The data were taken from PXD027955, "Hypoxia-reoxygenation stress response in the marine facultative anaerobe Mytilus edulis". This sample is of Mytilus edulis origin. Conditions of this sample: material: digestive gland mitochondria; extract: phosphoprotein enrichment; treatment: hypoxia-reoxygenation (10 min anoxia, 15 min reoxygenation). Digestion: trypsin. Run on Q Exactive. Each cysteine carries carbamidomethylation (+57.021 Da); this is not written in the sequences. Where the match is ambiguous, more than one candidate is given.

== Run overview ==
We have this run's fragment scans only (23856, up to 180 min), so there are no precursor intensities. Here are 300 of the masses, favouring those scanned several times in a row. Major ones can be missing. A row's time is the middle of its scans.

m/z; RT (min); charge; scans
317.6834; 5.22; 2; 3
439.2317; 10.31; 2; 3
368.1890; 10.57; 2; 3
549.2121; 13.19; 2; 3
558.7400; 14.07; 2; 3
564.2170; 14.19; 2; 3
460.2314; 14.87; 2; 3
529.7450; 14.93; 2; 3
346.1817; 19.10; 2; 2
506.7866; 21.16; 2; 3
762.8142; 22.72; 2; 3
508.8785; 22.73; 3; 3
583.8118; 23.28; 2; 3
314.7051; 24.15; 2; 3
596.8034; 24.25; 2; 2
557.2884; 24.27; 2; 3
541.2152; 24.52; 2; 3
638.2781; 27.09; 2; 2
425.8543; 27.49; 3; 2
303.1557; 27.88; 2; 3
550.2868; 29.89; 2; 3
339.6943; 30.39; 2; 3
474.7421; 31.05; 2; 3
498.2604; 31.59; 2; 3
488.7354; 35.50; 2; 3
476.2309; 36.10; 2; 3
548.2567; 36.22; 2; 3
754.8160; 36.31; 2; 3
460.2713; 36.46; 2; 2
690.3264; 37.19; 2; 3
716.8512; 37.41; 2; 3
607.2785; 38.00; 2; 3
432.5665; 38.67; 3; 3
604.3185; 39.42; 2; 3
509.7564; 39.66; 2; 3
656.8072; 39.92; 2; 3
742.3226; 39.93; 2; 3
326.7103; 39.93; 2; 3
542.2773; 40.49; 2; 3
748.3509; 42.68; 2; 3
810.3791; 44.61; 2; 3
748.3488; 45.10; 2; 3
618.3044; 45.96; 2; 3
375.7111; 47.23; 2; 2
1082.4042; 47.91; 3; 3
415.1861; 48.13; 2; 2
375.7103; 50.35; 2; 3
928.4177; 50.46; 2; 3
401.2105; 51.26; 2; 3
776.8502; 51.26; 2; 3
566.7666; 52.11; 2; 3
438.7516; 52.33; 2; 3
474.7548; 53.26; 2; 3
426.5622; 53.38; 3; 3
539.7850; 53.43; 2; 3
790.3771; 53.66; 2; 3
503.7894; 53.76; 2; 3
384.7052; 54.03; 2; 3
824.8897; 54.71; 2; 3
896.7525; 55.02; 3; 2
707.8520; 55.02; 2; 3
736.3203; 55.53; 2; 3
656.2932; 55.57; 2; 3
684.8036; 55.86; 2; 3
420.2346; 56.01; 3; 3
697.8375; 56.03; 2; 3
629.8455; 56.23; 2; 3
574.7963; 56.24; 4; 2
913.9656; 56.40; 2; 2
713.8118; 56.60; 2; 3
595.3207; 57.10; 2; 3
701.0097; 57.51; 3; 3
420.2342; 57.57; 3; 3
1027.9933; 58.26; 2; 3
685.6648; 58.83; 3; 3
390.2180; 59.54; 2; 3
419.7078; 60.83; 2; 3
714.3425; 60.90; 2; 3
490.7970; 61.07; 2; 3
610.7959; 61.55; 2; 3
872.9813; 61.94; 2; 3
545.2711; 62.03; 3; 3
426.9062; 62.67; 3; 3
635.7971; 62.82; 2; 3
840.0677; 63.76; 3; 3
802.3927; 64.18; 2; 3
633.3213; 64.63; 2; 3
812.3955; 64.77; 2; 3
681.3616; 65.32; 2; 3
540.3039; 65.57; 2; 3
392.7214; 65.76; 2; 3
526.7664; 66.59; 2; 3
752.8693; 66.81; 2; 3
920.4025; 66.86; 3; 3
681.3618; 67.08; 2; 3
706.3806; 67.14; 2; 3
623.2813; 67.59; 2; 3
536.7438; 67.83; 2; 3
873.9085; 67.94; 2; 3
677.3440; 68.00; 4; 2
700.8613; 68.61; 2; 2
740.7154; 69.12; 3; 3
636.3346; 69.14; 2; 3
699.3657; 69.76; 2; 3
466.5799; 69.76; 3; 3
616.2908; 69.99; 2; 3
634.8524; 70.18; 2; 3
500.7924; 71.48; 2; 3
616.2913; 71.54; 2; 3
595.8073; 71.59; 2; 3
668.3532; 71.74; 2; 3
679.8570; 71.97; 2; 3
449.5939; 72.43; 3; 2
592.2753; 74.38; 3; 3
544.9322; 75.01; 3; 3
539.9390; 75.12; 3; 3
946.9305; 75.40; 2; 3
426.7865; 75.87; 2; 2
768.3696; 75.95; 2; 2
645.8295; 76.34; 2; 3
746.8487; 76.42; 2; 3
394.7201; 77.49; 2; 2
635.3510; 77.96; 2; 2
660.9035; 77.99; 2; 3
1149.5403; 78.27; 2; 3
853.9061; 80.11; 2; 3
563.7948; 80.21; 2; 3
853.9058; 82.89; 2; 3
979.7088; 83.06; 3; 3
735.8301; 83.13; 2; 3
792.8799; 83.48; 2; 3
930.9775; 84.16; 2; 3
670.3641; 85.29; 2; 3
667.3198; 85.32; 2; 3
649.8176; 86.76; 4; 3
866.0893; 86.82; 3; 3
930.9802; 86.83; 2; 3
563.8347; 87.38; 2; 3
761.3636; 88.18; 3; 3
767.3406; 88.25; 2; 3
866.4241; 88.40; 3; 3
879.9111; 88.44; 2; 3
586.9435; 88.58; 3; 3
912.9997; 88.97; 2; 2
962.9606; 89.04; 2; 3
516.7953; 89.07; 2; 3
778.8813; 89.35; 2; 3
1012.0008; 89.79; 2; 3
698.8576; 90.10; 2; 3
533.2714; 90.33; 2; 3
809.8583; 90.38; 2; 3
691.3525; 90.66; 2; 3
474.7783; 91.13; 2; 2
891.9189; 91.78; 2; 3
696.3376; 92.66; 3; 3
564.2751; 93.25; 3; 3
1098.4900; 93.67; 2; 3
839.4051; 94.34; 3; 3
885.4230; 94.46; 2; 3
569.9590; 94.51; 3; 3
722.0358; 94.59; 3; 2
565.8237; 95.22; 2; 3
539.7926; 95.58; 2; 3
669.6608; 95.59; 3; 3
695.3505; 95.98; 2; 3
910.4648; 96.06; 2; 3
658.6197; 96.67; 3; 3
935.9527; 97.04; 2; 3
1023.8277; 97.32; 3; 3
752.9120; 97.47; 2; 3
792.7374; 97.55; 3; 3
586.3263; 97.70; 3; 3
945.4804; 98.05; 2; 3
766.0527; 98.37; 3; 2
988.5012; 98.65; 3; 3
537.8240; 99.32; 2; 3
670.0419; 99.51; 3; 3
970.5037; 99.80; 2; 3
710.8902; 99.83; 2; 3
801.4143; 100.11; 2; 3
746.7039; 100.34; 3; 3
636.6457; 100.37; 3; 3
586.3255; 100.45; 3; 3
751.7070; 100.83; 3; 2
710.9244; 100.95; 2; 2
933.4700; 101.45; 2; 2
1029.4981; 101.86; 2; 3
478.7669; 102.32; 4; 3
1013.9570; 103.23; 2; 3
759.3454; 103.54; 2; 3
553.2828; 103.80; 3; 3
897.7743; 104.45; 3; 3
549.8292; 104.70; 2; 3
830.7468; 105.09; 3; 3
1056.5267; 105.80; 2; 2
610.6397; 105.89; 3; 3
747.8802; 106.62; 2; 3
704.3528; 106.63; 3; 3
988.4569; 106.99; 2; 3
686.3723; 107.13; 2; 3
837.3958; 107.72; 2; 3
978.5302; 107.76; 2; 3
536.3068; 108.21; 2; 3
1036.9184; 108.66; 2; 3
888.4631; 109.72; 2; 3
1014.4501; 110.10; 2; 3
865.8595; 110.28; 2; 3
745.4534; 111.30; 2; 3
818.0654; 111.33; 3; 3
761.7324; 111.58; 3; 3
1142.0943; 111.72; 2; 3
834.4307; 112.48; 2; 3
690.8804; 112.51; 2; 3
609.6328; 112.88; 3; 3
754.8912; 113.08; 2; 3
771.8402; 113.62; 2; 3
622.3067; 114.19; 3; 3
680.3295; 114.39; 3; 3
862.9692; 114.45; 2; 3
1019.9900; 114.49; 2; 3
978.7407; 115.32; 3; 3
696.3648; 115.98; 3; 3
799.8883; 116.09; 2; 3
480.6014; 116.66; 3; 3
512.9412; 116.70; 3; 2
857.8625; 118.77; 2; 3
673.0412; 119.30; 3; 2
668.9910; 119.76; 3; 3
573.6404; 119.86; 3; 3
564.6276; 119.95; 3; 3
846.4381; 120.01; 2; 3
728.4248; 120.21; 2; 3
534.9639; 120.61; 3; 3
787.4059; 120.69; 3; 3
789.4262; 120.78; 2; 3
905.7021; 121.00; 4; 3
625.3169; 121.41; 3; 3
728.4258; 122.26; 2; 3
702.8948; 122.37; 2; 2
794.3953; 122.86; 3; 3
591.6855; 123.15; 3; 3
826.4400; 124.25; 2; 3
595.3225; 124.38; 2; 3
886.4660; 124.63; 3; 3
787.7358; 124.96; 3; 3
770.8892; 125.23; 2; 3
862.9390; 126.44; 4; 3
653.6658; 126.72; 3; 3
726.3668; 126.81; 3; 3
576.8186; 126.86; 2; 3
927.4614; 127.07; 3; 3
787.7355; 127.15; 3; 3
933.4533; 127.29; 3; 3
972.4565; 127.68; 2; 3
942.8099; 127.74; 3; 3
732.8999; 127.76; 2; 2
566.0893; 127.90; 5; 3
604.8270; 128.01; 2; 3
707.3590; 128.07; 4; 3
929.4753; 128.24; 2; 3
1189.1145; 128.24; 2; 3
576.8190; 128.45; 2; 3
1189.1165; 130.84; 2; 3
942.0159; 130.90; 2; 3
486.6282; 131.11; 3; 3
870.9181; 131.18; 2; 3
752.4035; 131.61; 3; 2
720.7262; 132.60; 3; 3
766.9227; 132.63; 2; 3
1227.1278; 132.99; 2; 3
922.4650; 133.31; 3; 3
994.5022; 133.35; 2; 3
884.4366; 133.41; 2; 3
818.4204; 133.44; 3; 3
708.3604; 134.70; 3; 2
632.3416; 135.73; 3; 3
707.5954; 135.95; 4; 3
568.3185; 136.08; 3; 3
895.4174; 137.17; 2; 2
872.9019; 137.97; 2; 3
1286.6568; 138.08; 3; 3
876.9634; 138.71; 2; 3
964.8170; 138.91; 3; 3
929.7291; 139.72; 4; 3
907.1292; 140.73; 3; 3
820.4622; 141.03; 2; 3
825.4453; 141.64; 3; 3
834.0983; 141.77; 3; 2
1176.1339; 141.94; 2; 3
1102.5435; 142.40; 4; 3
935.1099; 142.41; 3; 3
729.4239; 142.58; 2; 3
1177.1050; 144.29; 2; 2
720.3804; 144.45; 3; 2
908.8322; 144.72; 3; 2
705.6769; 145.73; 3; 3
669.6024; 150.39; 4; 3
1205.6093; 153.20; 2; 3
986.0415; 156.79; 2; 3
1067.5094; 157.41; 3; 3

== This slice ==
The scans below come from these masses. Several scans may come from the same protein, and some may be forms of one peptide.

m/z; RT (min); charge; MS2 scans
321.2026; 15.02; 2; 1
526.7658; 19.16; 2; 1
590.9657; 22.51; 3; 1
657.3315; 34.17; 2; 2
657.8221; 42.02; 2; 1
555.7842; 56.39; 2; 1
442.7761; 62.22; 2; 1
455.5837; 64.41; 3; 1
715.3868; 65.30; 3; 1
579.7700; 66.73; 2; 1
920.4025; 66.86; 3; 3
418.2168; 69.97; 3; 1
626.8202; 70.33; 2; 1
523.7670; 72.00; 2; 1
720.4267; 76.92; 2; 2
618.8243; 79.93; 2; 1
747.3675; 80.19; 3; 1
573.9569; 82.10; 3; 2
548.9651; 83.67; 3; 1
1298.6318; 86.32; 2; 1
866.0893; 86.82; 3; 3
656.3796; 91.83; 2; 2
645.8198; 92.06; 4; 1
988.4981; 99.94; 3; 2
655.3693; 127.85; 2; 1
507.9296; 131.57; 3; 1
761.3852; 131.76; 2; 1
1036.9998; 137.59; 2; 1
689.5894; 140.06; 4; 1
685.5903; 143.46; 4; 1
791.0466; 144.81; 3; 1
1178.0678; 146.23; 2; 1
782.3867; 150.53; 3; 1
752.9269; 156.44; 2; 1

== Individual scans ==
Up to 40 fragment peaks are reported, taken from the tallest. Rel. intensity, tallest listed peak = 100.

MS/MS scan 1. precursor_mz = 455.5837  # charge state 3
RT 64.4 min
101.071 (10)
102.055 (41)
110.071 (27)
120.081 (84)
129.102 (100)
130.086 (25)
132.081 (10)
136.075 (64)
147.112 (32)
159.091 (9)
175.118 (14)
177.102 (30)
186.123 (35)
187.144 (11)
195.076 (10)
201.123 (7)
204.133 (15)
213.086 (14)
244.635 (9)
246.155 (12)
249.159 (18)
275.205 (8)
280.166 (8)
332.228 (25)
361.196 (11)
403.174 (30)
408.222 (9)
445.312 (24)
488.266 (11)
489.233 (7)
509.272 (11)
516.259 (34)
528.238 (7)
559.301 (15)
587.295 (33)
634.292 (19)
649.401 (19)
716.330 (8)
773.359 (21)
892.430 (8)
Ranked matches:
  MRDIAEGFLGKK (near certain)
Peak assignments:
imm. E 102.055
imm. F 120.081
y1-H2O 129.102
y1-NH3 130.086
y1 147.112
y2 275.205
y3 332.228
b3 403.174
y4 445.312
a4 488.266
b4 516.259
a5 559.301
b5 587.295
y6 649.401
b6 716.330
b7 773.359

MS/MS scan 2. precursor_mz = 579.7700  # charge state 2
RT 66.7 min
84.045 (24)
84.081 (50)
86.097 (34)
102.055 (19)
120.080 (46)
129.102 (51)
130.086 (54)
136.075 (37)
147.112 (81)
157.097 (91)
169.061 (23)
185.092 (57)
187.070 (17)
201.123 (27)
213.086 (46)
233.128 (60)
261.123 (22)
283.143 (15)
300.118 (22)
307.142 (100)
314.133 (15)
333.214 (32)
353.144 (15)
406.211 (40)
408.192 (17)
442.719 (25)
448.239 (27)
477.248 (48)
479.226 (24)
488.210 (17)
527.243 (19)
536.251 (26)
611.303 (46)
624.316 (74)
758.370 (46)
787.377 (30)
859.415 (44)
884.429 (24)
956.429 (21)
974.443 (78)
Ranked matches:
  SPDTFYDSVK (near certain)
Peak assignments:
imm. K-NH3 84.081
imm. F 120.080
y1-H2O 129.102
y1-NH3 130.086
imm. Y 136.075
y1 147.112
a2 157.097
b2 185.092
internal PD 213.086
b3 300.118
internal PDT 314.133
y3 333.214
y4 448.239
y9-H2O²⁺ 527.243
y9²⁺ 536.251
y5 611.303
y6 758.370
y7 859.415
y8-H2O 956.429
y8 974.443

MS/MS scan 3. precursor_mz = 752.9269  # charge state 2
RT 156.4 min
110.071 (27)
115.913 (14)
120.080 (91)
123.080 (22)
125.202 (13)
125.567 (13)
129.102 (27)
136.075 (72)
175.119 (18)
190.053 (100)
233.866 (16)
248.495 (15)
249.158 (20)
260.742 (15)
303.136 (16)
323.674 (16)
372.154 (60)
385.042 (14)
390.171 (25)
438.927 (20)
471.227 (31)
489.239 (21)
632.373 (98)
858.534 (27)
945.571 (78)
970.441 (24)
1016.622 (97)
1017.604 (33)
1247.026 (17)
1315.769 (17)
Ranked matches:
  [Acetyl]-M[Oxidation]LSVASLLGSLLSR (near certain)
Peak assignments:
y1 175.119
b1 190.053
b2 303.136
b3-H2O 372.154
b3 390.171
b4-H2O 471.227
b4 489.239
y6 632.373
y8 858.534
y9 945.571
y10 1016.622
y13 1315.769

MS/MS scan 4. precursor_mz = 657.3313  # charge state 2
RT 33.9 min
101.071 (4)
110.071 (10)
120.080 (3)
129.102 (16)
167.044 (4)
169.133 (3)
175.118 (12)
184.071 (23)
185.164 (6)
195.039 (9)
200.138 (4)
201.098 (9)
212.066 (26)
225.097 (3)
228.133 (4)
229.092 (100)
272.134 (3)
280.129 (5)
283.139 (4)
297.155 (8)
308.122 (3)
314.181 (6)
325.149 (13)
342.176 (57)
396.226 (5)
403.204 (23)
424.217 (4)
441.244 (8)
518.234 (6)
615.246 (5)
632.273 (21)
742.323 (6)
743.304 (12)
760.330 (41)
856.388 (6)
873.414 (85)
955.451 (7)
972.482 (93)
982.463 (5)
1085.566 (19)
Ranked matches:
  NNIVIQNDNNR (near certain)
Peak assignments:
imm. Q 101.071
y1 175.118
internal NI-CO 200.138
a2 201.098
b2-NH3 212.066
internal NI 228.133
b2 229.092
y2-NH3 272.134
a3 314.181
b3-NH3 325.149
b3 342.176
y3 403.204
b4-NH3 424.217
b4 441.244
y4 518.234
y5-NH3 615.246
y5 632.273
y6-H2O 742.323
y6-NH3 743.304
y6 760.330
y7-NH3 856.388
y7 873.414
y8-NH3 955.451
y8 972.482
y9 1085.566

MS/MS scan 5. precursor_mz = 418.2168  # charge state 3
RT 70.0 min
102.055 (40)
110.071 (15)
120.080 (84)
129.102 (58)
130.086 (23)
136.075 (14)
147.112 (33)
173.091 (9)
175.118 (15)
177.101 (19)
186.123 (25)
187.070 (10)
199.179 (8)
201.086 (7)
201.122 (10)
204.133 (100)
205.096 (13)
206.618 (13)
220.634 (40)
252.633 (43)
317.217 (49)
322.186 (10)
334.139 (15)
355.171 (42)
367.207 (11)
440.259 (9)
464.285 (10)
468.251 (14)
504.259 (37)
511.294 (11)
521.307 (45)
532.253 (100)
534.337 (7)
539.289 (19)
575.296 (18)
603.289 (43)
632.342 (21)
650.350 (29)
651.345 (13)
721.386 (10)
Ranked matches:
  M[Oxidation]RDIAEGFLGK (near certain)
Peak assignments:
imm. E 102.055
imm. F 120.080
y1-H2O 129.102
y1-NH3 130.086
y1 147.112
internal AE-CO 173.091
internal GF-CO 177.101
y2-H2O 186.123
internal EG 187.070
internal AE 201.086
y2 204.133
internal GF 205.096
y3 317.217
internal EGF 334.139
b3-CH4SO 355.171
y4 464.285
a4 504.259
y5 521.307
b4 532.253
b5-CH4SO 539.289
a5 575.296
b5 603.289
y6-H2O 632.342
y6 650.350
y7 721.386

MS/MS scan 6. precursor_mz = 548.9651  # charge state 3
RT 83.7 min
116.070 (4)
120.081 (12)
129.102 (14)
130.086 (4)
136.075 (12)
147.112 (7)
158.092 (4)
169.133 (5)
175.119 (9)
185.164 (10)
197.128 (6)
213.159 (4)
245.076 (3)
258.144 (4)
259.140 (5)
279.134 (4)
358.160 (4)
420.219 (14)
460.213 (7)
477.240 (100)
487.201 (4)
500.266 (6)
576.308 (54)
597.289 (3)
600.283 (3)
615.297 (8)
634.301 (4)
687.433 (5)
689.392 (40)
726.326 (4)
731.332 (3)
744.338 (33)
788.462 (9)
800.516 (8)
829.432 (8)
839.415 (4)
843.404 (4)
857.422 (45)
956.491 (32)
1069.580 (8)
Ranked matches:
  KEEIDEIVLVGGSTR (near certain)
Peak assignments:
y1-NH3 158.092
y1 175.119
internal IV-CO 185.164
internal IV 213.159
internal DE 245.076
b2 258.144
y2-NH3 259.140
internal EID 358.160
y4 420.219
y5-NH3 460.213
y5 477.240
internal EEID 487.201
b4 500.266
y6 576.308
b5-H2O 597.289
b5 615.297
y7 689.392
b6-H2O 726.326
b6 744.338
y8 788.462
a7 829.432
b7-H2O 839.415
b7 857.422
b8 956.491
b9 1069.580

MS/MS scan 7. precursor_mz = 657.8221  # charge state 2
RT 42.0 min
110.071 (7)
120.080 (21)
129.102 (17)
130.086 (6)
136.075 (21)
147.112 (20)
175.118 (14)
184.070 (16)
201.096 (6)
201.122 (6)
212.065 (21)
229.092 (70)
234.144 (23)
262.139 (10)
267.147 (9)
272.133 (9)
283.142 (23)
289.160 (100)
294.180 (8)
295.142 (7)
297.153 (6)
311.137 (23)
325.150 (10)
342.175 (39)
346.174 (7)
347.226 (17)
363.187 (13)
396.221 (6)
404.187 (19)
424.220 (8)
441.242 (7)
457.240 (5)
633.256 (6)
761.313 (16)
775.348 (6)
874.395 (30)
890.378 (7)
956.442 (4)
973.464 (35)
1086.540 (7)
Compared with scan 4, this peptide measures about 0.98 Da heavier. Shared peaks include that scan's b2, b3, b4 and y1. Shifted by that mass: that scan's y3 to 404.187, y5 to 633.256, y6 to 761.313, y7 to 874.395, y8 to 973.464.
Ranked matches:
  NNIVIQNDN[Deamidated]NR (near certain)
Peak assignments:
y1 175.118
a2 201.096
b2-NH3 212.065
b2 229.092
y2-NH3 272.133
y2 289.160
b3-NH3 325.150
b3 342.175
y3 404.187
b4-NH3 424.220
b4 441.242
y5 633.256
y6 761.313
y7 874.395
y8-NH3 956.442
y8 973.464
y9 1086.540

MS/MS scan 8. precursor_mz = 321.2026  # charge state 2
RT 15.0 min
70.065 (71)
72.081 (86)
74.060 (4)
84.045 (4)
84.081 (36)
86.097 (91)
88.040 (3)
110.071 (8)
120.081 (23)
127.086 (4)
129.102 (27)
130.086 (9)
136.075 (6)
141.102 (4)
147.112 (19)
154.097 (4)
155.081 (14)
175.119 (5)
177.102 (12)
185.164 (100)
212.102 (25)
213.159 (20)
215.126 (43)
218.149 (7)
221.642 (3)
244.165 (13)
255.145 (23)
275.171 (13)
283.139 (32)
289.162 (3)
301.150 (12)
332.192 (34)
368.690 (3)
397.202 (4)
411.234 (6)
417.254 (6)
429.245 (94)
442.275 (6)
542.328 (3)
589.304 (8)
Ranked matches:
  VLPGGAK (near certain)
Peak assignments:
imm. P 70.065
imm. V 72.081
imm. K-NH3 84.081
imm. L/I 86.097
internal PG-CO 127.086
y1-H2O 129.102
y1-NH3 130.086
y1 147.112
internal PG 155.081
a2 185.164
internal PGG 212.102
b2 213.159
y5²⁺ 215.126
y2 218.149
y3 275.171
internal PGGA 283.139
y4 332.192
y5 429.245
y6 542.328

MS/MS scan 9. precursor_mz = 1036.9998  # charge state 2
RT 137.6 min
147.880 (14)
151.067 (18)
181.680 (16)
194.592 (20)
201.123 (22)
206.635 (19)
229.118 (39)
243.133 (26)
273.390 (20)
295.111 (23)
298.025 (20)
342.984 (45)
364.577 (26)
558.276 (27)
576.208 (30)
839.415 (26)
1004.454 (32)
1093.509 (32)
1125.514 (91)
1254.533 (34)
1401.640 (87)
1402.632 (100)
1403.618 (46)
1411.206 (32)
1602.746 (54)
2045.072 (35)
Ranked matches:
  VEIESLFEGNDFSETLSR picked at isotope +1 (very likely)
Peak assignments:
a2 201.123
b2 229.118
b5 558.276
y10 1125.514

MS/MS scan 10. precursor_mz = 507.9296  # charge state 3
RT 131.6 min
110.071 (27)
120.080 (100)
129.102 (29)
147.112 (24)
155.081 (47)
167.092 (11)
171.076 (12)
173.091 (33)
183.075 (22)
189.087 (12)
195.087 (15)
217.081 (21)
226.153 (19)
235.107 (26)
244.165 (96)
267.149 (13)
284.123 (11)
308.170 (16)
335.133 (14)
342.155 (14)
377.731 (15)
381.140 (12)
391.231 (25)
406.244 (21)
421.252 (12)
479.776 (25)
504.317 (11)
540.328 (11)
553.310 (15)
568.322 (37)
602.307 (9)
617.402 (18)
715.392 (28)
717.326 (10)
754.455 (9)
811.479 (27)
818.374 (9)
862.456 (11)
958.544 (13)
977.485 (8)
Ranked matches:
  EATDFFGHLLFPK (near certain)
Peak assignments:
imm. H 110.071
imm. F 120.080
y1-H2O 129.102
y1 147.112
internal GH-CO 167.092
a2 173.091
b2-H2O 183.075
internal TD-CO 189.087
internal GH 195.087
internal TD 217.081
y2-H2O 226.153
y2 244.165
b3-H2O 284.123
internal GHL 308.170
internal FGH 342.155
y6²⁺ 377.731
y3 391.231
y7²⁺ 406.244
internal GHLL 421.252
y8²⁺ 479.776
y4 504.317
y9²⁺ 553.310
y10-NH3²⁺ 602.307
y5 617.402
y6 754.455
y7 811.479
y8 958.544

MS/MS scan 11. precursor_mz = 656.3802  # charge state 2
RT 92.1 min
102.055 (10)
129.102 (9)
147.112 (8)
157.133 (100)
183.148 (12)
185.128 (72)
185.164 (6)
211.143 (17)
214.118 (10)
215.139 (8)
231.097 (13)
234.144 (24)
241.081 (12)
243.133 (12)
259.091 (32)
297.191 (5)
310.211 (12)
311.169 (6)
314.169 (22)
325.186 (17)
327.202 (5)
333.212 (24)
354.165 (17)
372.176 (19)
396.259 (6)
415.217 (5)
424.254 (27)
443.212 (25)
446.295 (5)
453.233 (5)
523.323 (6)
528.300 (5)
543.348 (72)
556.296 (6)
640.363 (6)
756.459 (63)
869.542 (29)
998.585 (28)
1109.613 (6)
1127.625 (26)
Ranked matches:
  ALEEIVNPIVSK (near certain)
Peak assignments:
imm. E 102.055
y1-H2O 129.102
y1 147.112
a2 157.133
internal PI-CO 183.148
b2 185.128
internal PI 211.143
internal VN 214.118
internal LE-CO 215.139
internal EE-CO 231.097
y2 234.144
internal EE-H2O 241.081
internal LE 243.133
internal EE 259.091
internal PIV 310.211
internal VNP 311.169
b3 314.169
internal NPI 325.186
internal IVN 327.202
y3 333.212
internal LEE-H2O 354.165
internal LEE 372.176
a4 415.217
internal IVNP 424.254
b4 443.212
y4 446.295
a5 528.300
y5 543.348
b5 556.296
y6-NH3 640.363
y7 756.459
y8 869.542
y9 998.585
y10-H2O 1109.613
y10 1127.625

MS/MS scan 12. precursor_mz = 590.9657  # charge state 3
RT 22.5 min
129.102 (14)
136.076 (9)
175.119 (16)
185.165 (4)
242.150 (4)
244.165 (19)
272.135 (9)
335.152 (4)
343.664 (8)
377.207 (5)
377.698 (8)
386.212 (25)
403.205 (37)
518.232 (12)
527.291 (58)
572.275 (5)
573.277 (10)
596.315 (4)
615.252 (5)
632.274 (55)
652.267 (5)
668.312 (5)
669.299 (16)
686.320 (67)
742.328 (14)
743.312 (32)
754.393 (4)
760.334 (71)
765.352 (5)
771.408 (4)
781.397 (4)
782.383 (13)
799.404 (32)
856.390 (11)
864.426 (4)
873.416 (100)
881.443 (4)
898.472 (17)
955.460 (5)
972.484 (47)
Compared with scan 4, the neutral mass is about 457.23 Da heavier. Shared peaks include that scan's y1, y3, y4, y5, y6, y7 and y8. Shifted by that mass: that scan's b2 to 686.320 (b7 here), b3 to 799.404 (b8 here), b4 to 898.472 (b9 here).
Ranked matches:
  GTGNKNNIVIQNDNNR (near certain)
Peak assignments:
y1 175.119
internal IQ 242.150
y2-NH3 272.135
b7-NH3²⁺ 335.152
b7²⁺ 343.664
y3 403.205
y4 518.232
b6 572.275
y5-NH3 615.252
y5 632.274
b7-H2O 668.312
b7-NH3 669.299
b7 686.320
y6-H2O 742.328
y6-NH3 743.312
y6 760.334
a8 771.408
b8-H2O 781.397
b8-NH3 782.383
b8 799.404
y7-NH3 856.390
y7 873.416
b9-NH3 881.443
b9 898.472
y8-NH3 955.460
y8 972.484

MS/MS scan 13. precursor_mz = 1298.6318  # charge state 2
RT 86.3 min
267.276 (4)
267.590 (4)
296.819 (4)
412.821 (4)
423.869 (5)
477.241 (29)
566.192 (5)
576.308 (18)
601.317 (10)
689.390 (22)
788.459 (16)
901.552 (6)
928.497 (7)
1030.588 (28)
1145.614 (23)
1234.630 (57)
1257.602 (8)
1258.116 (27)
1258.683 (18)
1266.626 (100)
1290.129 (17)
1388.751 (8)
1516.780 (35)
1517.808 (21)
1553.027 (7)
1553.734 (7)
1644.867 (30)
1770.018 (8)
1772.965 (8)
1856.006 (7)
Relative to scan 6, this peptide measures about 951.38 Da heavier. Recurring here: that scan's y5, y6, y7 and y8.
Ranked matches:
  VM[Oxidation]EDADM[Oxidation]KKEEIDEIVLVGGSTR (near certain)
Peak assignments:
y5 477.241
y6 576.308
y7 689.390
y8 788.459
y9 901.552
y10 1030.588
y11 1145.614
y12 1258.683
precursor-CH4SO²⁺ 1266.626
y14 1516.780
y15 1644.867
y16 1772.965
y17-CH4SO 1856.006

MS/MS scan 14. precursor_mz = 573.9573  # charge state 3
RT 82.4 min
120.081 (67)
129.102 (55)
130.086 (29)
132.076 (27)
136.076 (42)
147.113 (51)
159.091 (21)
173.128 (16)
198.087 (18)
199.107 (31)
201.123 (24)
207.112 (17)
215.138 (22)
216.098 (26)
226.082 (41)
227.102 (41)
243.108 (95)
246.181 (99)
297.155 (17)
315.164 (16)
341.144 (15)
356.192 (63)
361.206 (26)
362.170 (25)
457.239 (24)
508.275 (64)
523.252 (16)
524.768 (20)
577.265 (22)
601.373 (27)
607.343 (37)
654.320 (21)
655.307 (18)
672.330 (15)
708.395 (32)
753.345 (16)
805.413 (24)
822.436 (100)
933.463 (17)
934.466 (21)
Ranked matches:
  NQLTTNPENTVFDVK (near certain)
Peak assignments:
imm. F 120.081
y1-H2O 129.102
y1-NH3 130.086
y1 147.113
internal TV-CO 173.128
internal TN-H2O 198.087
internal PE-CO 199.107
internal TV 201.123
internal LT 215.138
internal TN 216.098
b2-NH3 226.082
internal PE 227.102
b2 243.108
y2 246.181
internal NTV-H2O 297.155
internal NTV 315.164
internal NPE 341.144
b3 356.192
y3 361.206
internal VFD 362.170
b4 457.239
y4 508.275
y9²⁺ 524.768
y5 607.343
b6-H2O 654.320
b6-NH3 655.307
b6 672.330
y6 708.395
y7-NH3 805.413
y7 822.436
y8-H2O 933.463

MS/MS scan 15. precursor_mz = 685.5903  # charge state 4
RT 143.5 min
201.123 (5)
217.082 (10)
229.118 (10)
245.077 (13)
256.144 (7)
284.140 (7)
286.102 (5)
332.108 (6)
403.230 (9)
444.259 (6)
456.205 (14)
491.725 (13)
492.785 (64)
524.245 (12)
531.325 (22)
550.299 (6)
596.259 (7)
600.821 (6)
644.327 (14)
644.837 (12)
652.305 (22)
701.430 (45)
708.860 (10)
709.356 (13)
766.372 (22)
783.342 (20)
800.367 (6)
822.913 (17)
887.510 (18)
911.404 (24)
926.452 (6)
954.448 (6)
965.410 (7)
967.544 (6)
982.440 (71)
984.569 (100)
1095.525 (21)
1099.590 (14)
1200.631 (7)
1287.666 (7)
Ranked matches:
  DSIAAQMQHILDESTDPWGIKVER (near certain)
Peak assignments:
internal SI 201.123
internal ES 217.082
internal LD 229.118
internal DE 245.077
internal PW-CO 256.144
internal PW 284.140
internal DES 332.108
y3 403.230
y7²⁺ 444.259
b9²⁺ 491.725
y8²⁺ 492.785
y4 531.325
y9²⁺ 550.299
y10²⁺ 600.821
y6 701.430
y12²⁺ 708.860
y12²⁺ M+1 709.356
y13²⁺ 766.372
y14²⁺ 822.913
y7 887.510
a9 954.448
b9-NH3 965.410
y8-NH3 967.544
b9 982.440
y8 984.569
b10 1095.525
y9 1099.590
y10 1200.631
y11 1287.666

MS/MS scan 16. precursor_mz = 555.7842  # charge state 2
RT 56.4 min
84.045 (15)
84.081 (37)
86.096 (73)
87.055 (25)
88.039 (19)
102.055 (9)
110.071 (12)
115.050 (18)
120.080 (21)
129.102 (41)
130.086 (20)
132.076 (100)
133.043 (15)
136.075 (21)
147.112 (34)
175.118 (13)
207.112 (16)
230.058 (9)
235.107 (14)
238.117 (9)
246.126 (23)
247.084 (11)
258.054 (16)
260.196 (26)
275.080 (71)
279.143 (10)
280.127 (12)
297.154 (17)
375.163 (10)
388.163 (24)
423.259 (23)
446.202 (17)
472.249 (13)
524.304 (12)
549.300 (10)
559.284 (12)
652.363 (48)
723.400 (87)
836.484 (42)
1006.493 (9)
Ranked matches:
  NCLAGATYLK (near certain)
Peak assignments:
imm. K-NH3 84.081
imm. L/I 86.096
a1 87.055
y1-H2O 129.102
y1-NH3 130.086
imm. C(cam) 133.043
imm. Y 136.075
y1 147.112
a2 247.084
b2-NH3 258.054
y2 260.196
b2 275.080
b3 388.163
y3 423.259
y4 524.304
y6 652.363
y7 723.400
y8 836.484

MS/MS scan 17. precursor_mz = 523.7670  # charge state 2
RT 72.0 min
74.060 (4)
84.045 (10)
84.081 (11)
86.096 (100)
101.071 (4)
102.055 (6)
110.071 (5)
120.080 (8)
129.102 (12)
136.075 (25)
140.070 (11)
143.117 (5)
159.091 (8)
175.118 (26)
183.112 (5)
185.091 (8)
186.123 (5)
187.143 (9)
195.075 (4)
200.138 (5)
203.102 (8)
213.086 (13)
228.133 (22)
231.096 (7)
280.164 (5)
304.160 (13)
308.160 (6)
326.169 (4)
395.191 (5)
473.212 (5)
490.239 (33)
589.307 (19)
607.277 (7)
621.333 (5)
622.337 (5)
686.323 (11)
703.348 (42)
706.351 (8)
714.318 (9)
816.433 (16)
Ranked matches:
  ETINVWER (near certain)
Peak assignments:
imm. T 74.060
imm. E-H2O 84.045
imm. L/I 86.096
a1 102.055
imm. W 159.091
y1 175.118
internal IN-CO 200.138
a2 203.102
b2-H2O 213.086
internal IN 228.133
b2 231.096
y2 304.160
b3-H2O 326.169
y3-NH3 473.212
y3 490.239
y4 589.307
y5-NH3 686.323
y5 703.348
y6 816.433

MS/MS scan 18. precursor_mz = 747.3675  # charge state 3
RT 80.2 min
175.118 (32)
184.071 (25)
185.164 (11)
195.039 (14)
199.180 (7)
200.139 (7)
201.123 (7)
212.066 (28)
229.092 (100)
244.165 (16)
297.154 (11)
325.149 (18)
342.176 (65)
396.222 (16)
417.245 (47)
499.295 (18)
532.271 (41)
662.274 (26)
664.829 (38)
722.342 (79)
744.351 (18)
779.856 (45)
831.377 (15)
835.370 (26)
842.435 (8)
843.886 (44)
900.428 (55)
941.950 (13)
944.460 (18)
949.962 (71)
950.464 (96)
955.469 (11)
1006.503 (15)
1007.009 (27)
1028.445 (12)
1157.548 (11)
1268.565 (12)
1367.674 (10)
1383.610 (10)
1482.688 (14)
Relative to scan 7, this peptide measures about 925.45 Da heavier. Recurring here: that scan's b2, b3 and y1.
Ranked matches:
  NNIVIQN[Deamidated]DNNRLSPDDIER (near certain)
Peak assignments:
y1 175.118
internal LS 201.123
b2-NH3 212.066
b2 229.092
b3-NH3 325.149
b3 342.176
y3 417.245
y4 532.271
y11²⁺ 664.829
y12²⁺ 722.342
y6 744.351
y13²⁺ 779.856
y7 831.377
y14-NH3²⁺ 835.370
y14²⁺ 843.886
y15²⁺ 900.428
y8 944.460
y16²⁺ 949.962
y16²⁺ M+1 950.464
y17²⁺ 1006.503
y17²⁺ M+1 1007.009

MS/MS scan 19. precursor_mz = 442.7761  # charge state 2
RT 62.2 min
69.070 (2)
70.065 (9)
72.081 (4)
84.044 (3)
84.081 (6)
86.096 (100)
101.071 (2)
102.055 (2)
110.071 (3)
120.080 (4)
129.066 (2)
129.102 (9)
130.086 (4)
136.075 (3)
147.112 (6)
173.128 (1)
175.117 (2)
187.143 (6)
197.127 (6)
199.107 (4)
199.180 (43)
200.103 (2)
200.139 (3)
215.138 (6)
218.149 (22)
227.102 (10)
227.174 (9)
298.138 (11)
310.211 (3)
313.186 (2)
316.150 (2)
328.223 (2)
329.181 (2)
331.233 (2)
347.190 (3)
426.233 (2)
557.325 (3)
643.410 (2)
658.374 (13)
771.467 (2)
Ranked matches:
  LITIPEAK (near certain)
Peak assignments:
imm. P 70.065
imm. E-H2O 84.044
imm. K-NH3 84.081
imm. L/I 86.096
imm. E 102.055
y1-H2O 129.102
y1-NH3 130.086
y1 147.112
internal IT-CO 187.143
internal IT-H2O 197.127
internal PE-CO 199.107
a2 199.180
y2-H2O 200.139
internal IT 215.138
y2 218.149
internal PE 227.102
b2 227.174
internal PEA 298.138
b3-H2O 310.211
b3 328.223
y3-H2O 329.181
y3 347.190
y4-H2O 426.233
y5 557.325
y6 658.374

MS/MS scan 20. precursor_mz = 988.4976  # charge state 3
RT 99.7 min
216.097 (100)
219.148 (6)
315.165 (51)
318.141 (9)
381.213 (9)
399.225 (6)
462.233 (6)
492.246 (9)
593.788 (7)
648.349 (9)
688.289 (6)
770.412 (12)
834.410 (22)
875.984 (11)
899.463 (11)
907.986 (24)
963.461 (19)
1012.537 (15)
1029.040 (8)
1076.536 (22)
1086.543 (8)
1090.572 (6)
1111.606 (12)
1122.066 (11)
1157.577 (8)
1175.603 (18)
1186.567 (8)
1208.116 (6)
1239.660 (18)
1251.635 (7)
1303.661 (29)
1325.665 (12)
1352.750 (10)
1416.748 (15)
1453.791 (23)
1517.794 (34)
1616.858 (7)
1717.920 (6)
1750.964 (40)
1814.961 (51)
Ranked matches:
  SQVFSTAADNQPTVTIQVLEGERPM[Oxidation]TK (near certain)
Peak assignments:
b2 216.097
b3 315.165
internal PTVT 399.225
b4 462.233
y4 492.246
y5 648.349
y7-CH4SO 770.412
y7 834.410
y16-CH4SO²⁺ 875.984
y16-NH3²⁺ 899.463
y16²⁺ 907.986
y8 963.461
y9-CH4SO 1012.537
y18²⁺ 1029.040
y9 1076.536
y19²⁺ 1086.543
y10-CH4SO 1111.606
y20²⁺ 1122.066
y21²⁺ 1157.577
y10 1175.603
y22²⁺ 1208.116
y11-CH4SO 1239.660
y23²⁺ 1251.635
y11 1303.661
y12-CH4SO 1352.750
y12 1416.748
y13-CH4SO 1453.791
y13 1517.794
y14 1616.858
y15 1717.920
y16-CH4SO 1750.964
y16 1814.961

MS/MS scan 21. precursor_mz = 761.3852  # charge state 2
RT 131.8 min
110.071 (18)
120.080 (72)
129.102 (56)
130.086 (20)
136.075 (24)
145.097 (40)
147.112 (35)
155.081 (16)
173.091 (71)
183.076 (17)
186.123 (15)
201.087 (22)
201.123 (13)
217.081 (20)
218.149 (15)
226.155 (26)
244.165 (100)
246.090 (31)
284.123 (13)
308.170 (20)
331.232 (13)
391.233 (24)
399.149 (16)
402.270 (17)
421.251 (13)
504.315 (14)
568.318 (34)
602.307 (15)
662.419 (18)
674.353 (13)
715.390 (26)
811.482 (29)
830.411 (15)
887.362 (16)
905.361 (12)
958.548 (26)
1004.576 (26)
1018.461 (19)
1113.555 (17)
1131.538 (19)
Same neutral mass as scan 10, in a different charge state and at about the same time. Recurring here: scan 10's y1, y2, y3, y4, y7 and y8.
Ranked matches:
  EATDFFGHLLFPK (very likely)
Peak assignments:
imm. H 110.071
imm. F 120.080
y1-H2O 129.102
y1-NH3 130.086
y1 147.112
a2 173.091
b2-H2O 183.076
b2 201.087
internal TD 217.081
y2-H2O 226.155
y2 244.165
b3-H2O 284.123
internal GHL 308.170
y3 391.233
b4-H2O 399.149
internal GHLL 421.251
y4 504.315
y10-NH3²⁺ 602.307
y7 811.482
b8-H2O 887.362
y8 958.548
b9 1018.461
b10 1131.538

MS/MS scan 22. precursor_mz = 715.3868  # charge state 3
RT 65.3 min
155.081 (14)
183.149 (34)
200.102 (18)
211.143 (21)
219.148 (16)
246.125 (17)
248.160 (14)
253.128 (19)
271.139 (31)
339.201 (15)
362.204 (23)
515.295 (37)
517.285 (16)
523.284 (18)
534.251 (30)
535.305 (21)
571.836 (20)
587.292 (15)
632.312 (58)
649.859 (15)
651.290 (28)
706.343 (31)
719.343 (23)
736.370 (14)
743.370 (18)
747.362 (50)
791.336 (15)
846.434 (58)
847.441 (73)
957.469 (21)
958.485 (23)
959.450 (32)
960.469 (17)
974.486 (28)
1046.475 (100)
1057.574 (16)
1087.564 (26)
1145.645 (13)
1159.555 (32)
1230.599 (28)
Ranked matches:
  VFNRN[Deamidated]SKPIIQVNVGDSQK (very likely)
  VFN[Deamidated]RNSKPIIQVNVGDSQK (long shot)
Same sequence; the site is what is uncertain.
Peak assignments, taking the likeliest candidate:
internal PI-CO 183.149
internal PI 211.143
a2 219.148
internal NVG 271.139
y3 362.204
b4 517.285
y5 534.251
b5 632.312
b11²⁺ 649.859
b6 719.343
y7 747.362
y8 846.434
b7 847.441
y9-NH3 957.469
y9 974.486
b9 1057.574
y10 1087.564

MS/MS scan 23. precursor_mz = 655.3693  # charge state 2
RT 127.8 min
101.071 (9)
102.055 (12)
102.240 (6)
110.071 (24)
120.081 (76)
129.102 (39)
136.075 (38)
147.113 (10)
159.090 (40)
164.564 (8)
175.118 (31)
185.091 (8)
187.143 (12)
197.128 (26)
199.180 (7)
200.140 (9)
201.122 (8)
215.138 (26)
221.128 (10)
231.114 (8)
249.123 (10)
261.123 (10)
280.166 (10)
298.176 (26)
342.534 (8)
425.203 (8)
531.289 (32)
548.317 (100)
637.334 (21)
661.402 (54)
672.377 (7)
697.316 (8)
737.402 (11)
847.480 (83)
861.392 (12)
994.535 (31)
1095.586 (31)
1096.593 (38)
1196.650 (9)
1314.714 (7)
Ranked matches:
  ITTFWLPYIR (near certain)
Peak assignments:
imm. F 120.081
imm. Y 136.075
imm. W 159.090
y1 175.118
a2 187.143
b2-H2O 197.128
b2 215.138
internal TF-CO 221.128
internal TF-H2O 231.114
internal TF 249.123
internal PY 261.123
b3-H2O 298.176
y4-NH3 531.289
y4 548.317
y5 661.402
y6 847.480
y8 1095.586
y8 M+1 1096.593
y9 1196.650

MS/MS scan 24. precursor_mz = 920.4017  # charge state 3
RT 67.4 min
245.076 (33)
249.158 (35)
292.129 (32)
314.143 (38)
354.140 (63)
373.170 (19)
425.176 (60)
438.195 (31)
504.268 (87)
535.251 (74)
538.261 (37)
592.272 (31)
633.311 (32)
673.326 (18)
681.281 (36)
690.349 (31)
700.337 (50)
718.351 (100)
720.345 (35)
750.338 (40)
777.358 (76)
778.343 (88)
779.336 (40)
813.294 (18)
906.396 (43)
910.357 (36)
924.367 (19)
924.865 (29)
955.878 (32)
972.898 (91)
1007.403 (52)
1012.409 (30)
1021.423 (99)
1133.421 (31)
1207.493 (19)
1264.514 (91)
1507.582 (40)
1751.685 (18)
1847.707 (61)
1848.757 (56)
Ranked matches:
  IYQGAGGAPPPGGEGGEGGDEEGSEKDEL (very likely)
Peak assignments:
internal DE 245.076
a2 249.158
internal YQ 292.129
internal QGAG 314.143
internal EKD 373.170
internal PPGGE 438.195
y4 504.268
internal PPPGGE 535.251
y5 633.311
b8-H2O 700.337
b8 718.351
y6 720.345
y7 777.358
y8 906.396
y19²⁺ 924.367
y19²⁺ M+1 924.865
y20²⁺ 972.898
y21-H2O²⁺ 1012.409
y21²⁺ 1021.423
y11 1207.493
y12 1264.514
y15 1507.582
y19 1847.707

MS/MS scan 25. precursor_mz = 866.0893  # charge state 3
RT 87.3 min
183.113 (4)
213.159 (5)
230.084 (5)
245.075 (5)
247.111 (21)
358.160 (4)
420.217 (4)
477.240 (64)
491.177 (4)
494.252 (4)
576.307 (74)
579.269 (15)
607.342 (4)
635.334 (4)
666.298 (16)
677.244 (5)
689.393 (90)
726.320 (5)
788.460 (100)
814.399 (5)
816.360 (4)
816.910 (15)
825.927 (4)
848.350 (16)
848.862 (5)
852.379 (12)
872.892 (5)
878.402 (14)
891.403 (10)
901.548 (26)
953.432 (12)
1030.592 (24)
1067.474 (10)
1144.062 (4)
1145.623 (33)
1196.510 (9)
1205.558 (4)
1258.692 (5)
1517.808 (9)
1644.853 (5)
Same neutral mass as scan 13, at another charge. The peaks in common include scan 13's y6, y7, y8, y9, y10, y11, y12 and y15.
Ranked matches:
  VM[Oxidation]EDADM[Oxidation]KKEEIDEIVLVGGSTR (near certain)
Peak assignments:
b2-CH4SO 183.113
internal IV 213.159
internal ED 245.075
b2 247.111
internal EID 358.160
y4 420.217
y5 477.240
b4 491.177
y6 576.307
b6 677.244
y7 689.393
b12²⁺ 726.320
y8 788.460
b14²⁺ 848.350
y9 901.548
y10 1030.592
y11 1145.623
y12 1258.692
y15 1644.853

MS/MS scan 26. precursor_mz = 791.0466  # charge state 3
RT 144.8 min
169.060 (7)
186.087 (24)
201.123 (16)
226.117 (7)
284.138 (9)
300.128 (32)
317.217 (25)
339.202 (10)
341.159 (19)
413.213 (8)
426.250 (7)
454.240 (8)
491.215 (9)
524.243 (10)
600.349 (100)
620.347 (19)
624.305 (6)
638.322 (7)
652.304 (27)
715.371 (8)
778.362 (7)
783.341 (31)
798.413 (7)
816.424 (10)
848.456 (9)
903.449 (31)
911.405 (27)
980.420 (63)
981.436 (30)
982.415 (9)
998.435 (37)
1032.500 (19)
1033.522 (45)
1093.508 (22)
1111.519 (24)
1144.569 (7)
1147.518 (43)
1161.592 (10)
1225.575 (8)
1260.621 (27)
Ranked matches:
  DSIAHQMQSILDESTDPWGIK (near certain)
Peak assignments:
internal SI 201.123
internal PW 284.138
y3 317.217
internal PWG 341.159
b9-NH3²⁺ 491.215
b5 524.243
y5 600.349
a6 624.305
b6 652.304
y6 715.371
b14²⁺ 778.362
b7 783.341
y7-H2O 798.413
y7 816.424
y8 903.449
b8 911.405
b9-H2O 980.420
b9 998.435
y9 1032.500
b10-H2O 1093.508
b10 1111.519
y10 1147.518
y11 1260.621

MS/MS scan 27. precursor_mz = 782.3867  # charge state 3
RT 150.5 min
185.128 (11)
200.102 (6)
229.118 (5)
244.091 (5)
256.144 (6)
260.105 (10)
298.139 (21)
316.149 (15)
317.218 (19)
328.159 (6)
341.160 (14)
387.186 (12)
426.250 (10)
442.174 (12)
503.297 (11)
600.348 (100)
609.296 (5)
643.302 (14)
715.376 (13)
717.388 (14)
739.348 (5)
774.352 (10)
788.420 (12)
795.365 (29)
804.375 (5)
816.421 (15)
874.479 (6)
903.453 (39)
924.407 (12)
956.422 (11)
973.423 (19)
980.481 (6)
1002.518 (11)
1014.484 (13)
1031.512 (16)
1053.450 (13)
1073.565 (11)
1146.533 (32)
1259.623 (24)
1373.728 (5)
Ranked matches:
  DSIAQQMQAILDQSTDPWGIK (near certain)
Peak assignments:
internal IA 185.128
internal AQ 200.102
internal LD 229.118
internal DQ 244.091
internal QM 260.105
b3-H2O 298.139
b3 316.149
y3 317.218
internal AQQ 328.159
internal PWG 341.160
b4 387.186
y4 503.297
y5 600.348
b6 643.302
y6 715.376
y7 816.421
y8 903.453
y9-NH3 1014.484
y9 1031.512
y10 1146.533
y11 1259.623
Probably co-isolated: AFVHWYVGEGM[Oxidation]EEGEFSEAR/3 at m/z 782.68, with y5 609.296, y7 795.365, b6 804.375, y8 924.407, y9 1053.450

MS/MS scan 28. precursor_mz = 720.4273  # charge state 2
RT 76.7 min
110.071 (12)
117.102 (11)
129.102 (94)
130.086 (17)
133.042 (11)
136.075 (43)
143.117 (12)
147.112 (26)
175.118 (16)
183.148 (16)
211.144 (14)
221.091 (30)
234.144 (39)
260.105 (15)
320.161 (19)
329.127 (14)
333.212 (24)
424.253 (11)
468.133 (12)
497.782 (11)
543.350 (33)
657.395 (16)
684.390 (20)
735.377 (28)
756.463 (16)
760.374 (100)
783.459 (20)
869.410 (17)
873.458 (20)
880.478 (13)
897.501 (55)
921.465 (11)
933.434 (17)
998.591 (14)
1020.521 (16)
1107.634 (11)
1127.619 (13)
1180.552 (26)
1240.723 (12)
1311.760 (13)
Compared with scan 11, the neutral mass is about 128.09 Da heavier. The peaks in common include scan 11's y1, y2, y3, y5, y7, y9 and y10. Shifted by that mass: that scan's b5 to 684.390 (b6 here).
Ranked matches:
  KALEEIVNPIVSK (near certain)
Peak assignments:
y1-H2O 129.102
y1-NH3 130.086
y1 147.112
y2 234.144
y3 333.212
b4-H2O 424.253
b9²⁺ 497.782
y5 543.350
y6 657.395
b6 684.390
y7 756.463
b7 783.459
b8-NH3 880.478
b8 897.501
y9 998.591
b10 1107.634
y10 1127.619
y11 1240.723
y12 1311.760

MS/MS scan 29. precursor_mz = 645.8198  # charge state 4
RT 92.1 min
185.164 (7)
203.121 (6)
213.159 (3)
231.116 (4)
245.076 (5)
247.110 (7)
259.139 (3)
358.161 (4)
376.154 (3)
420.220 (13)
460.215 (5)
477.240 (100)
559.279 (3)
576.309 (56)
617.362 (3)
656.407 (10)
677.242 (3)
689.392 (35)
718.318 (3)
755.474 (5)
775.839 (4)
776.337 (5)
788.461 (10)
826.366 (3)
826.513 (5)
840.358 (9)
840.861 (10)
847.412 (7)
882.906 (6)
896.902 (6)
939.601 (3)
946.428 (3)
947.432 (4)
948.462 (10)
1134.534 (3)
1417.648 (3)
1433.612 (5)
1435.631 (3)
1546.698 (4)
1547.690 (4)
Relative to scan 25, the neutral mass is about 16.00 Da lighter. Shared peaks include that scan's b2, b6, y4, y5, y6, y7 and y8. Moved by the same mass, divided by the ion's charge: scan 25's b12²⁺ to 718.318, b14²⁺ to 840.358.
Ranked matches:
  VM[Oxidation]EDADMKKEEIDEIVLVGGSTR (near certain)
Peak assignments:
internal IV-CO 185.164
internal IV 213.159
internal ED 245.076
b2 247.110
y2-NH3 259.139
internal EID 358.161
b3 376.154
y4 420.220
y5-NH3 460.215
y5 477.240
y6-NH3 559.279
y6 576.309
b6 677.242
y7 689.392
b12²⁺ 718.318
b13²⁺ 775.839
b13²⁺ M+1 776.337
y8 788.461
b14²⁺ 840.358
b14²⁺ M+1 840.861
b15²⁺ 896.902
b16²⁺ 946.428
b12 1435.631

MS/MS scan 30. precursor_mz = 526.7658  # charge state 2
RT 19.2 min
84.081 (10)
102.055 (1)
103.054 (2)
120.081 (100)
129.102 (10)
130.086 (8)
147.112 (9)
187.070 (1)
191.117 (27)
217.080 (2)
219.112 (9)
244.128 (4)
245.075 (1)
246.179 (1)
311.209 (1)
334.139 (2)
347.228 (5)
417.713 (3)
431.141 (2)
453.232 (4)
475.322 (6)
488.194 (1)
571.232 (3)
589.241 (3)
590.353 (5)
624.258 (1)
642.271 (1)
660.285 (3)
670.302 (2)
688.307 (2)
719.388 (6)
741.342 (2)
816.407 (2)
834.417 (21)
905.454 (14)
Ranked matches:
  FADEDKTVK (near certain)
Peak assignments:
imm. K-NH3 84.081
imm. E 102.055
imm. F 120.081
y1-H2O 129.102
y1-NH3 130.086
y1 147.112
internal AD 187.070
a2 191.117
internal DE-CO 217.080
b2 219.112
internal DK 244.128
internal DE 245.075
y2 246.179
b3 334.139
y3 347.228
y7²⁺ 417.713
internal ADED 431.141
y8²⁺ 453.232
y4 475.322
internal DEDK 488.194
y5 590.353
y6 719.388
y7-H2O 816.407
y7 834.417
y8 905.454

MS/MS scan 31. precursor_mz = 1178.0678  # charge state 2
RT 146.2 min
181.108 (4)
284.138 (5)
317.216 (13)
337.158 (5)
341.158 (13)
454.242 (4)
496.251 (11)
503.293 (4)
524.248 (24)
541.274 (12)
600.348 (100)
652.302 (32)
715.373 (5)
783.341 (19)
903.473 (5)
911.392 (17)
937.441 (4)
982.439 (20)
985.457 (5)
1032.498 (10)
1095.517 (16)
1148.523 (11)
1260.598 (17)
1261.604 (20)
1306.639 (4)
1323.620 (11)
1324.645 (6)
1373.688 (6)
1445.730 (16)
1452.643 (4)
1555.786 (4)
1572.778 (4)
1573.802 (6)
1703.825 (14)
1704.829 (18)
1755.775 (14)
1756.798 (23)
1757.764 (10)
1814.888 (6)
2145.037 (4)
Against scan 15, the neutral mass is about 384.21 Da lighter. The peaks in common include that scan's b9 and b10. Moved by the same mass: that scan's y6 to 317.216 (y3 here), y7 to 503.293 (y4 here), y8 to 600.348 (y5 here), y9 to 715.373 (y6 here).
Ranked matches:
  DSIAAQMQHILDESTDPWGIK (very likely)
Peak assignments:
internal PW 284.138
y3 317.216
internal PWG 341.158
internal PWGI 454.242
y4 503.293
y5 600.348
y6 715.373
b9 982.439
y9 1032.498
b10 1095.517
y11 1260.598
y11 M+1 1261.604
b12 1323.620
y12 1373.688
b13 1452.643
b16 1755.775

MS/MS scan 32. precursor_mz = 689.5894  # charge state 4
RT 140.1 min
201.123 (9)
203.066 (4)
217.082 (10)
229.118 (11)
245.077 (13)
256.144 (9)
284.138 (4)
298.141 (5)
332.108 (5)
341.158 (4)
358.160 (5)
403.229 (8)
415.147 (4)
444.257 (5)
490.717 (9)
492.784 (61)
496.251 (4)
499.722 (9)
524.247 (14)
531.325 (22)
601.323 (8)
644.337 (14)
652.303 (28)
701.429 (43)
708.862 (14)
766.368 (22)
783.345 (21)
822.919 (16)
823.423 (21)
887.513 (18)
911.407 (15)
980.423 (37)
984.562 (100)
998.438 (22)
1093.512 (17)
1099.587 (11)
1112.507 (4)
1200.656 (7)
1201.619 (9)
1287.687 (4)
Compared with scan 26, the neutral mass is about 384.21 Da heavier. The peaks in common include scan 26's b5, b6, b7, b8 and b9. Moved by the same mass: that scan's y3 to 701.429 (y6 here), y5 to 984.562 (y8 here), y6 to 1099.587 (y9 here).
Ranked matches:
  DSIAHQMQSILDESTDPWGIKVER (near certain)
Peak assignments:
internal SI 201.123
b2 203.066
internal ES 217.082
internal LD 229.118
internal DE 245.077
internal PW-CO 256.144
internal PW 284.138
b3-H2O 298.141
internal DES 332.108
internal PWG 341.158
internal LDE 358.160
y3 403.229
y7²⁺ 444.257
b9-H2O²⁺ 490.717
y8²⁺ 492.784
a5 496.251
b9²⁺ 499.722
b5 524.247
y4 531.325
y11²⁺ 644.337
b6 652.303
y6 701.429
y12²⁺ 708.862
y13²⁺ 766.368
b7 783.345
y14²⁺ 822.919
y14²⁺ M+1 823.423
y7 887.513
b8 911.407
b9-H2O 980.423
y8 984.562
b9 998.438
b10-H2O 1093.512
y9 1099.587

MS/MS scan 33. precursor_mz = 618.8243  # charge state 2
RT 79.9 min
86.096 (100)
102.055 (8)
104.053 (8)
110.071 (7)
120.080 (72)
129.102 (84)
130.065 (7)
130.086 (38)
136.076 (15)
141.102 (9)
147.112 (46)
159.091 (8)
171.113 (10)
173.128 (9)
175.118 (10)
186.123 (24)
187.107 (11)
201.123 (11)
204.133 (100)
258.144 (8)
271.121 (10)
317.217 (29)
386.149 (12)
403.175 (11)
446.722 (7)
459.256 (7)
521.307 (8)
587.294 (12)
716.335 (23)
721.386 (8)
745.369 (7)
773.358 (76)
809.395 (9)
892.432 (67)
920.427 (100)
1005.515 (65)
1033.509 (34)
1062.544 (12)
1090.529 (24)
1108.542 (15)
Against scan 5, the neutral mass is about 15.99 Da lighter. Shared peaks include scan 5's y1, y2, y3, y5 and y7. Moved by the same mass: scan 5's b5 to 587.294.
Ranked matches:
  MRDIAEGFLGK (near certain)
Peak assignments:
imm. L/I 86.096
imm. E 102.055
imm. M 104.053
imm. F 120.080
y1-H2O 129.102
y1-NH3 130.086
y1 147.112
internal LG 171.113
y2-H2O 186.123
y2-NH3 187.107
y2 204.133
b2-NH3 271.121
y3 317.217
b3-NH3 386.149
b3 403.175
y5 521.307
b5 587.294
b6 716.335
y7 721.386
b7 773.358
a8 892.432
b8 920.427
a9 1005.515
b9 1033.509
b10 1090.529

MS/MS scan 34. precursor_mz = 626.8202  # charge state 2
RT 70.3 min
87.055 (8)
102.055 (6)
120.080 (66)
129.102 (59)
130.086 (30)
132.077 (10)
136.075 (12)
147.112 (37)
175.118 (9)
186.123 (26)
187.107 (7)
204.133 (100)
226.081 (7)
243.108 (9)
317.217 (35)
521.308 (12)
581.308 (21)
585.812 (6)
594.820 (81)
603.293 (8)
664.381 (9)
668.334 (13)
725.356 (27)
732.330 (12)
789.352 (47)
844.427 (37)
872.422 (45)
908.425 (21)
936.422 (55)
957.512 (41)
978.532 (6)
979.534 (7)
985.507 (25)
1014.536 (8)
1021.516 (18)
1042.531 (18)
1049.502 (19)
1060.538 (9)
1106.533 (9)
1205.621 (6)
The same neutral mass as scan 5, at another charge and at about the same time. Recurring here: scan 5's b5, y1, y2, y3 and y5.
Ranked matches:
  M[Oxidation]RDIAEGFLGK (near certain)
Peak assignments:
imm. E 102.055
imm. F 120.080
y1-H2O 129.102
y1-NH3 130.086
y1 147.112
y2-H2O 186.123
y2-NH3 187.107
y2 204.133
y3 317.217
y5 521.308
precursor-CH4SO²⁺ 594.820
b5 603.293
b6-CH4SO 668.334
b7-CH4SO 725.356
b6 732.330
b7 789.352
b8-CH4SO 872.422
a8 908.425
b8 936.422
b9-CH4SO 985.507
a9 1021.516
b10-CH4SO 1042.531
b9 1049.502
b10 1106.533

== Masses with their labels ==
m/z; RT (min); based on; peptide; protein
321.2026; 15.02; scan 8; VLPGGAK; STOM (A0A8S3T114)
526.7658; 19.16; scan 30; FADEDKTVK; HSPA5 (A0A8S3T5E1)
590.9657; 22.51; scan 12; GTGNKNNIVIQNDNNR; HSPA5 (A0A8S3T5E1)
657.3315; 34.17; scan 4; NNIVIQNDNNR; HSPA5 (A0A8S3T5E1)
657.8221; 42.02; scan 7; NNIVIQNDN[Deamidated]NR; HSPA5 (A0A8S3T5E1)
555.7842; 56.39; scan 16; NCLAGATYLK; AASS (A0A8S3PRE3)
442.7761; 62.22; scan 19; LITIPEAK; AASS (A0A8S3PRE3)
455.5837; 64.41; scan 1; MRDIAEGFLGKK; HSPA5 (A0A8S3T5E1)
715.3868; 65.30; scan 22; VFNRN[Deamidated]SKPIIQVNVGDSQK (site uncertain); HSPA5 (A0A8S3T5E1)
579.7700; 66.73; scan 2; SPDTFYDSVK; AASS (A0A8S3PRE3)
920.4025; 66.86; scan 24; IYQGAGGAPPPGGEGGEGGDEEGSEKDEL; HSPA5 (A0A8S3T5E1)
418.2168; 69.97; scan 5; M[Oxidation]RDIAEGFLGK; HSPA5 (A0A8S3T5E1)
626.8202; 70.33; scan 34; M[Oxidation]RDIAEGFLGK; HSPA5 (A0A8S3T5E1)
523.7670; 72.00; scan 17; ETINVWER; AASS (A0A8S3PRE3)
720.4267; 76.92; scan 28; KALEEIVNPIVSK; HSPA5 (A0A8S3T5E1)
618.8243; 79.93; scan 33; MRDIAEGFLGK; HSPA5 (A0A8S3T5E1)
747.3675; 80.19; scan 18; NNIVIQN[Deamidated]DNNRLSPDDIER; HSPA5 (A0A8S3T5E1)
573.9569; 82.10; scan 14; NQLTTNPENTVFDVK; HSPA5 (A0A8S3T5E1)
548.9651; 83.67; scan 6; KEEIDEIVLVGGSTR; HSPA5 (A0A8S3T5E1)
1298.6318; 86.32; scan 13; VM[Oxidation]EDADM[Oxidation]KKEEIDEIVLVGGSTR; HSPA5 (A0A8S3T5E1)
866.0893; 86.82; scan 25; VM[Oxidation]EDADM[Oxidation]KKEEIDEIVLVGGSTR; HSPA5 (A0A8S3T5E1)
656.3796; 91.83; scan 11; ALEEIVNPIVSK; HSPA5 (A0A8S3T5E1)
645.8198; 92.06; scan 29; VM[Oxidation]EDADMKKEEIDEIVLVGGSTR; HSPA5 (A0A8S3T5E1)
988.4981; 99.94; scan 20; SQVFSTAADNQPTVTIQVLEGERPM[Oxidation]TK; HSPA5 (A0A8S3T5E1)
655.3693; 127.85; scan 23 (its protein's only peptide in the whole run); ITTFWLPYIR; RHOT1 (A0A8S3QMG6) (rests on one peptide)
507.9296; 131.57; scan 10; EATDFFGHLLFPK; AASS (A0A8S3PRE3)
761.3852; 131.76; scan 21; EATDFFGHLLFPK; AASS (A0A8S3PRE3)
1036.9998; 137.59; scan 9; VEIESLFEGNDFSETLSR picked at isotope +1; a variant or close relative of HSPA5 (A0A8S3T5E1)
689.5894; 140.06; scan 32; DSIAHQMQSILDESTDPWGIKVER; STOM (A0A8S3T114)
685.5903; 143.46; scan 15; DSIAAQMQHILDESTDPWGIKVER; a variant or close relative of STOM (A0A8S3T114)
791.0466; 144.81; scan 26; DSIAHQMQSILDESTDPWGIK; STOM (A0A8S3T114)
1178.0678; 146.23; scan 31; DSIAAQMQHILDESTDPWGIK; a variant or close relative of STOM (A0A8S3T114)
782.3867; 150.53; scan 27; DSIAQQMQAILDQSTDPWGIK; a variant or close relative of STOM (A0A8S3T114)
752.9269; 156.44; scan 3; [Acetyl]-M[Oxidation]LSVASLLGSLLSR; ATP-dependent (S)-NAD(P)H-hydrate dehydratase (A0A8S3RT37)

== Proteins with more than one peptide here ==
- Scans 1, 4, 5, 6, 7, 9, 11, 12, 13, 14, 18, 20, 22, 24, 25, 28, 29, 30, 33 and 34: 15 peptides of HSPA5 (MEDL_40066, A0A8S3T5E1) or of its close relatives.
- Scans 2, 10, 16, 17, 19 and 21: 5 peptides of AASS (MEDL_1587, A0A8S3PRE3). These scans cover residues 39-46, 327-334, 419-431, 672-681 and 782-791 of its 939 residues.
- Scans 8, 15, 26, 27, 31 and 32: 6 peptides of STOM (MEDL_37492, A0A8S3T114) or of its close relatives.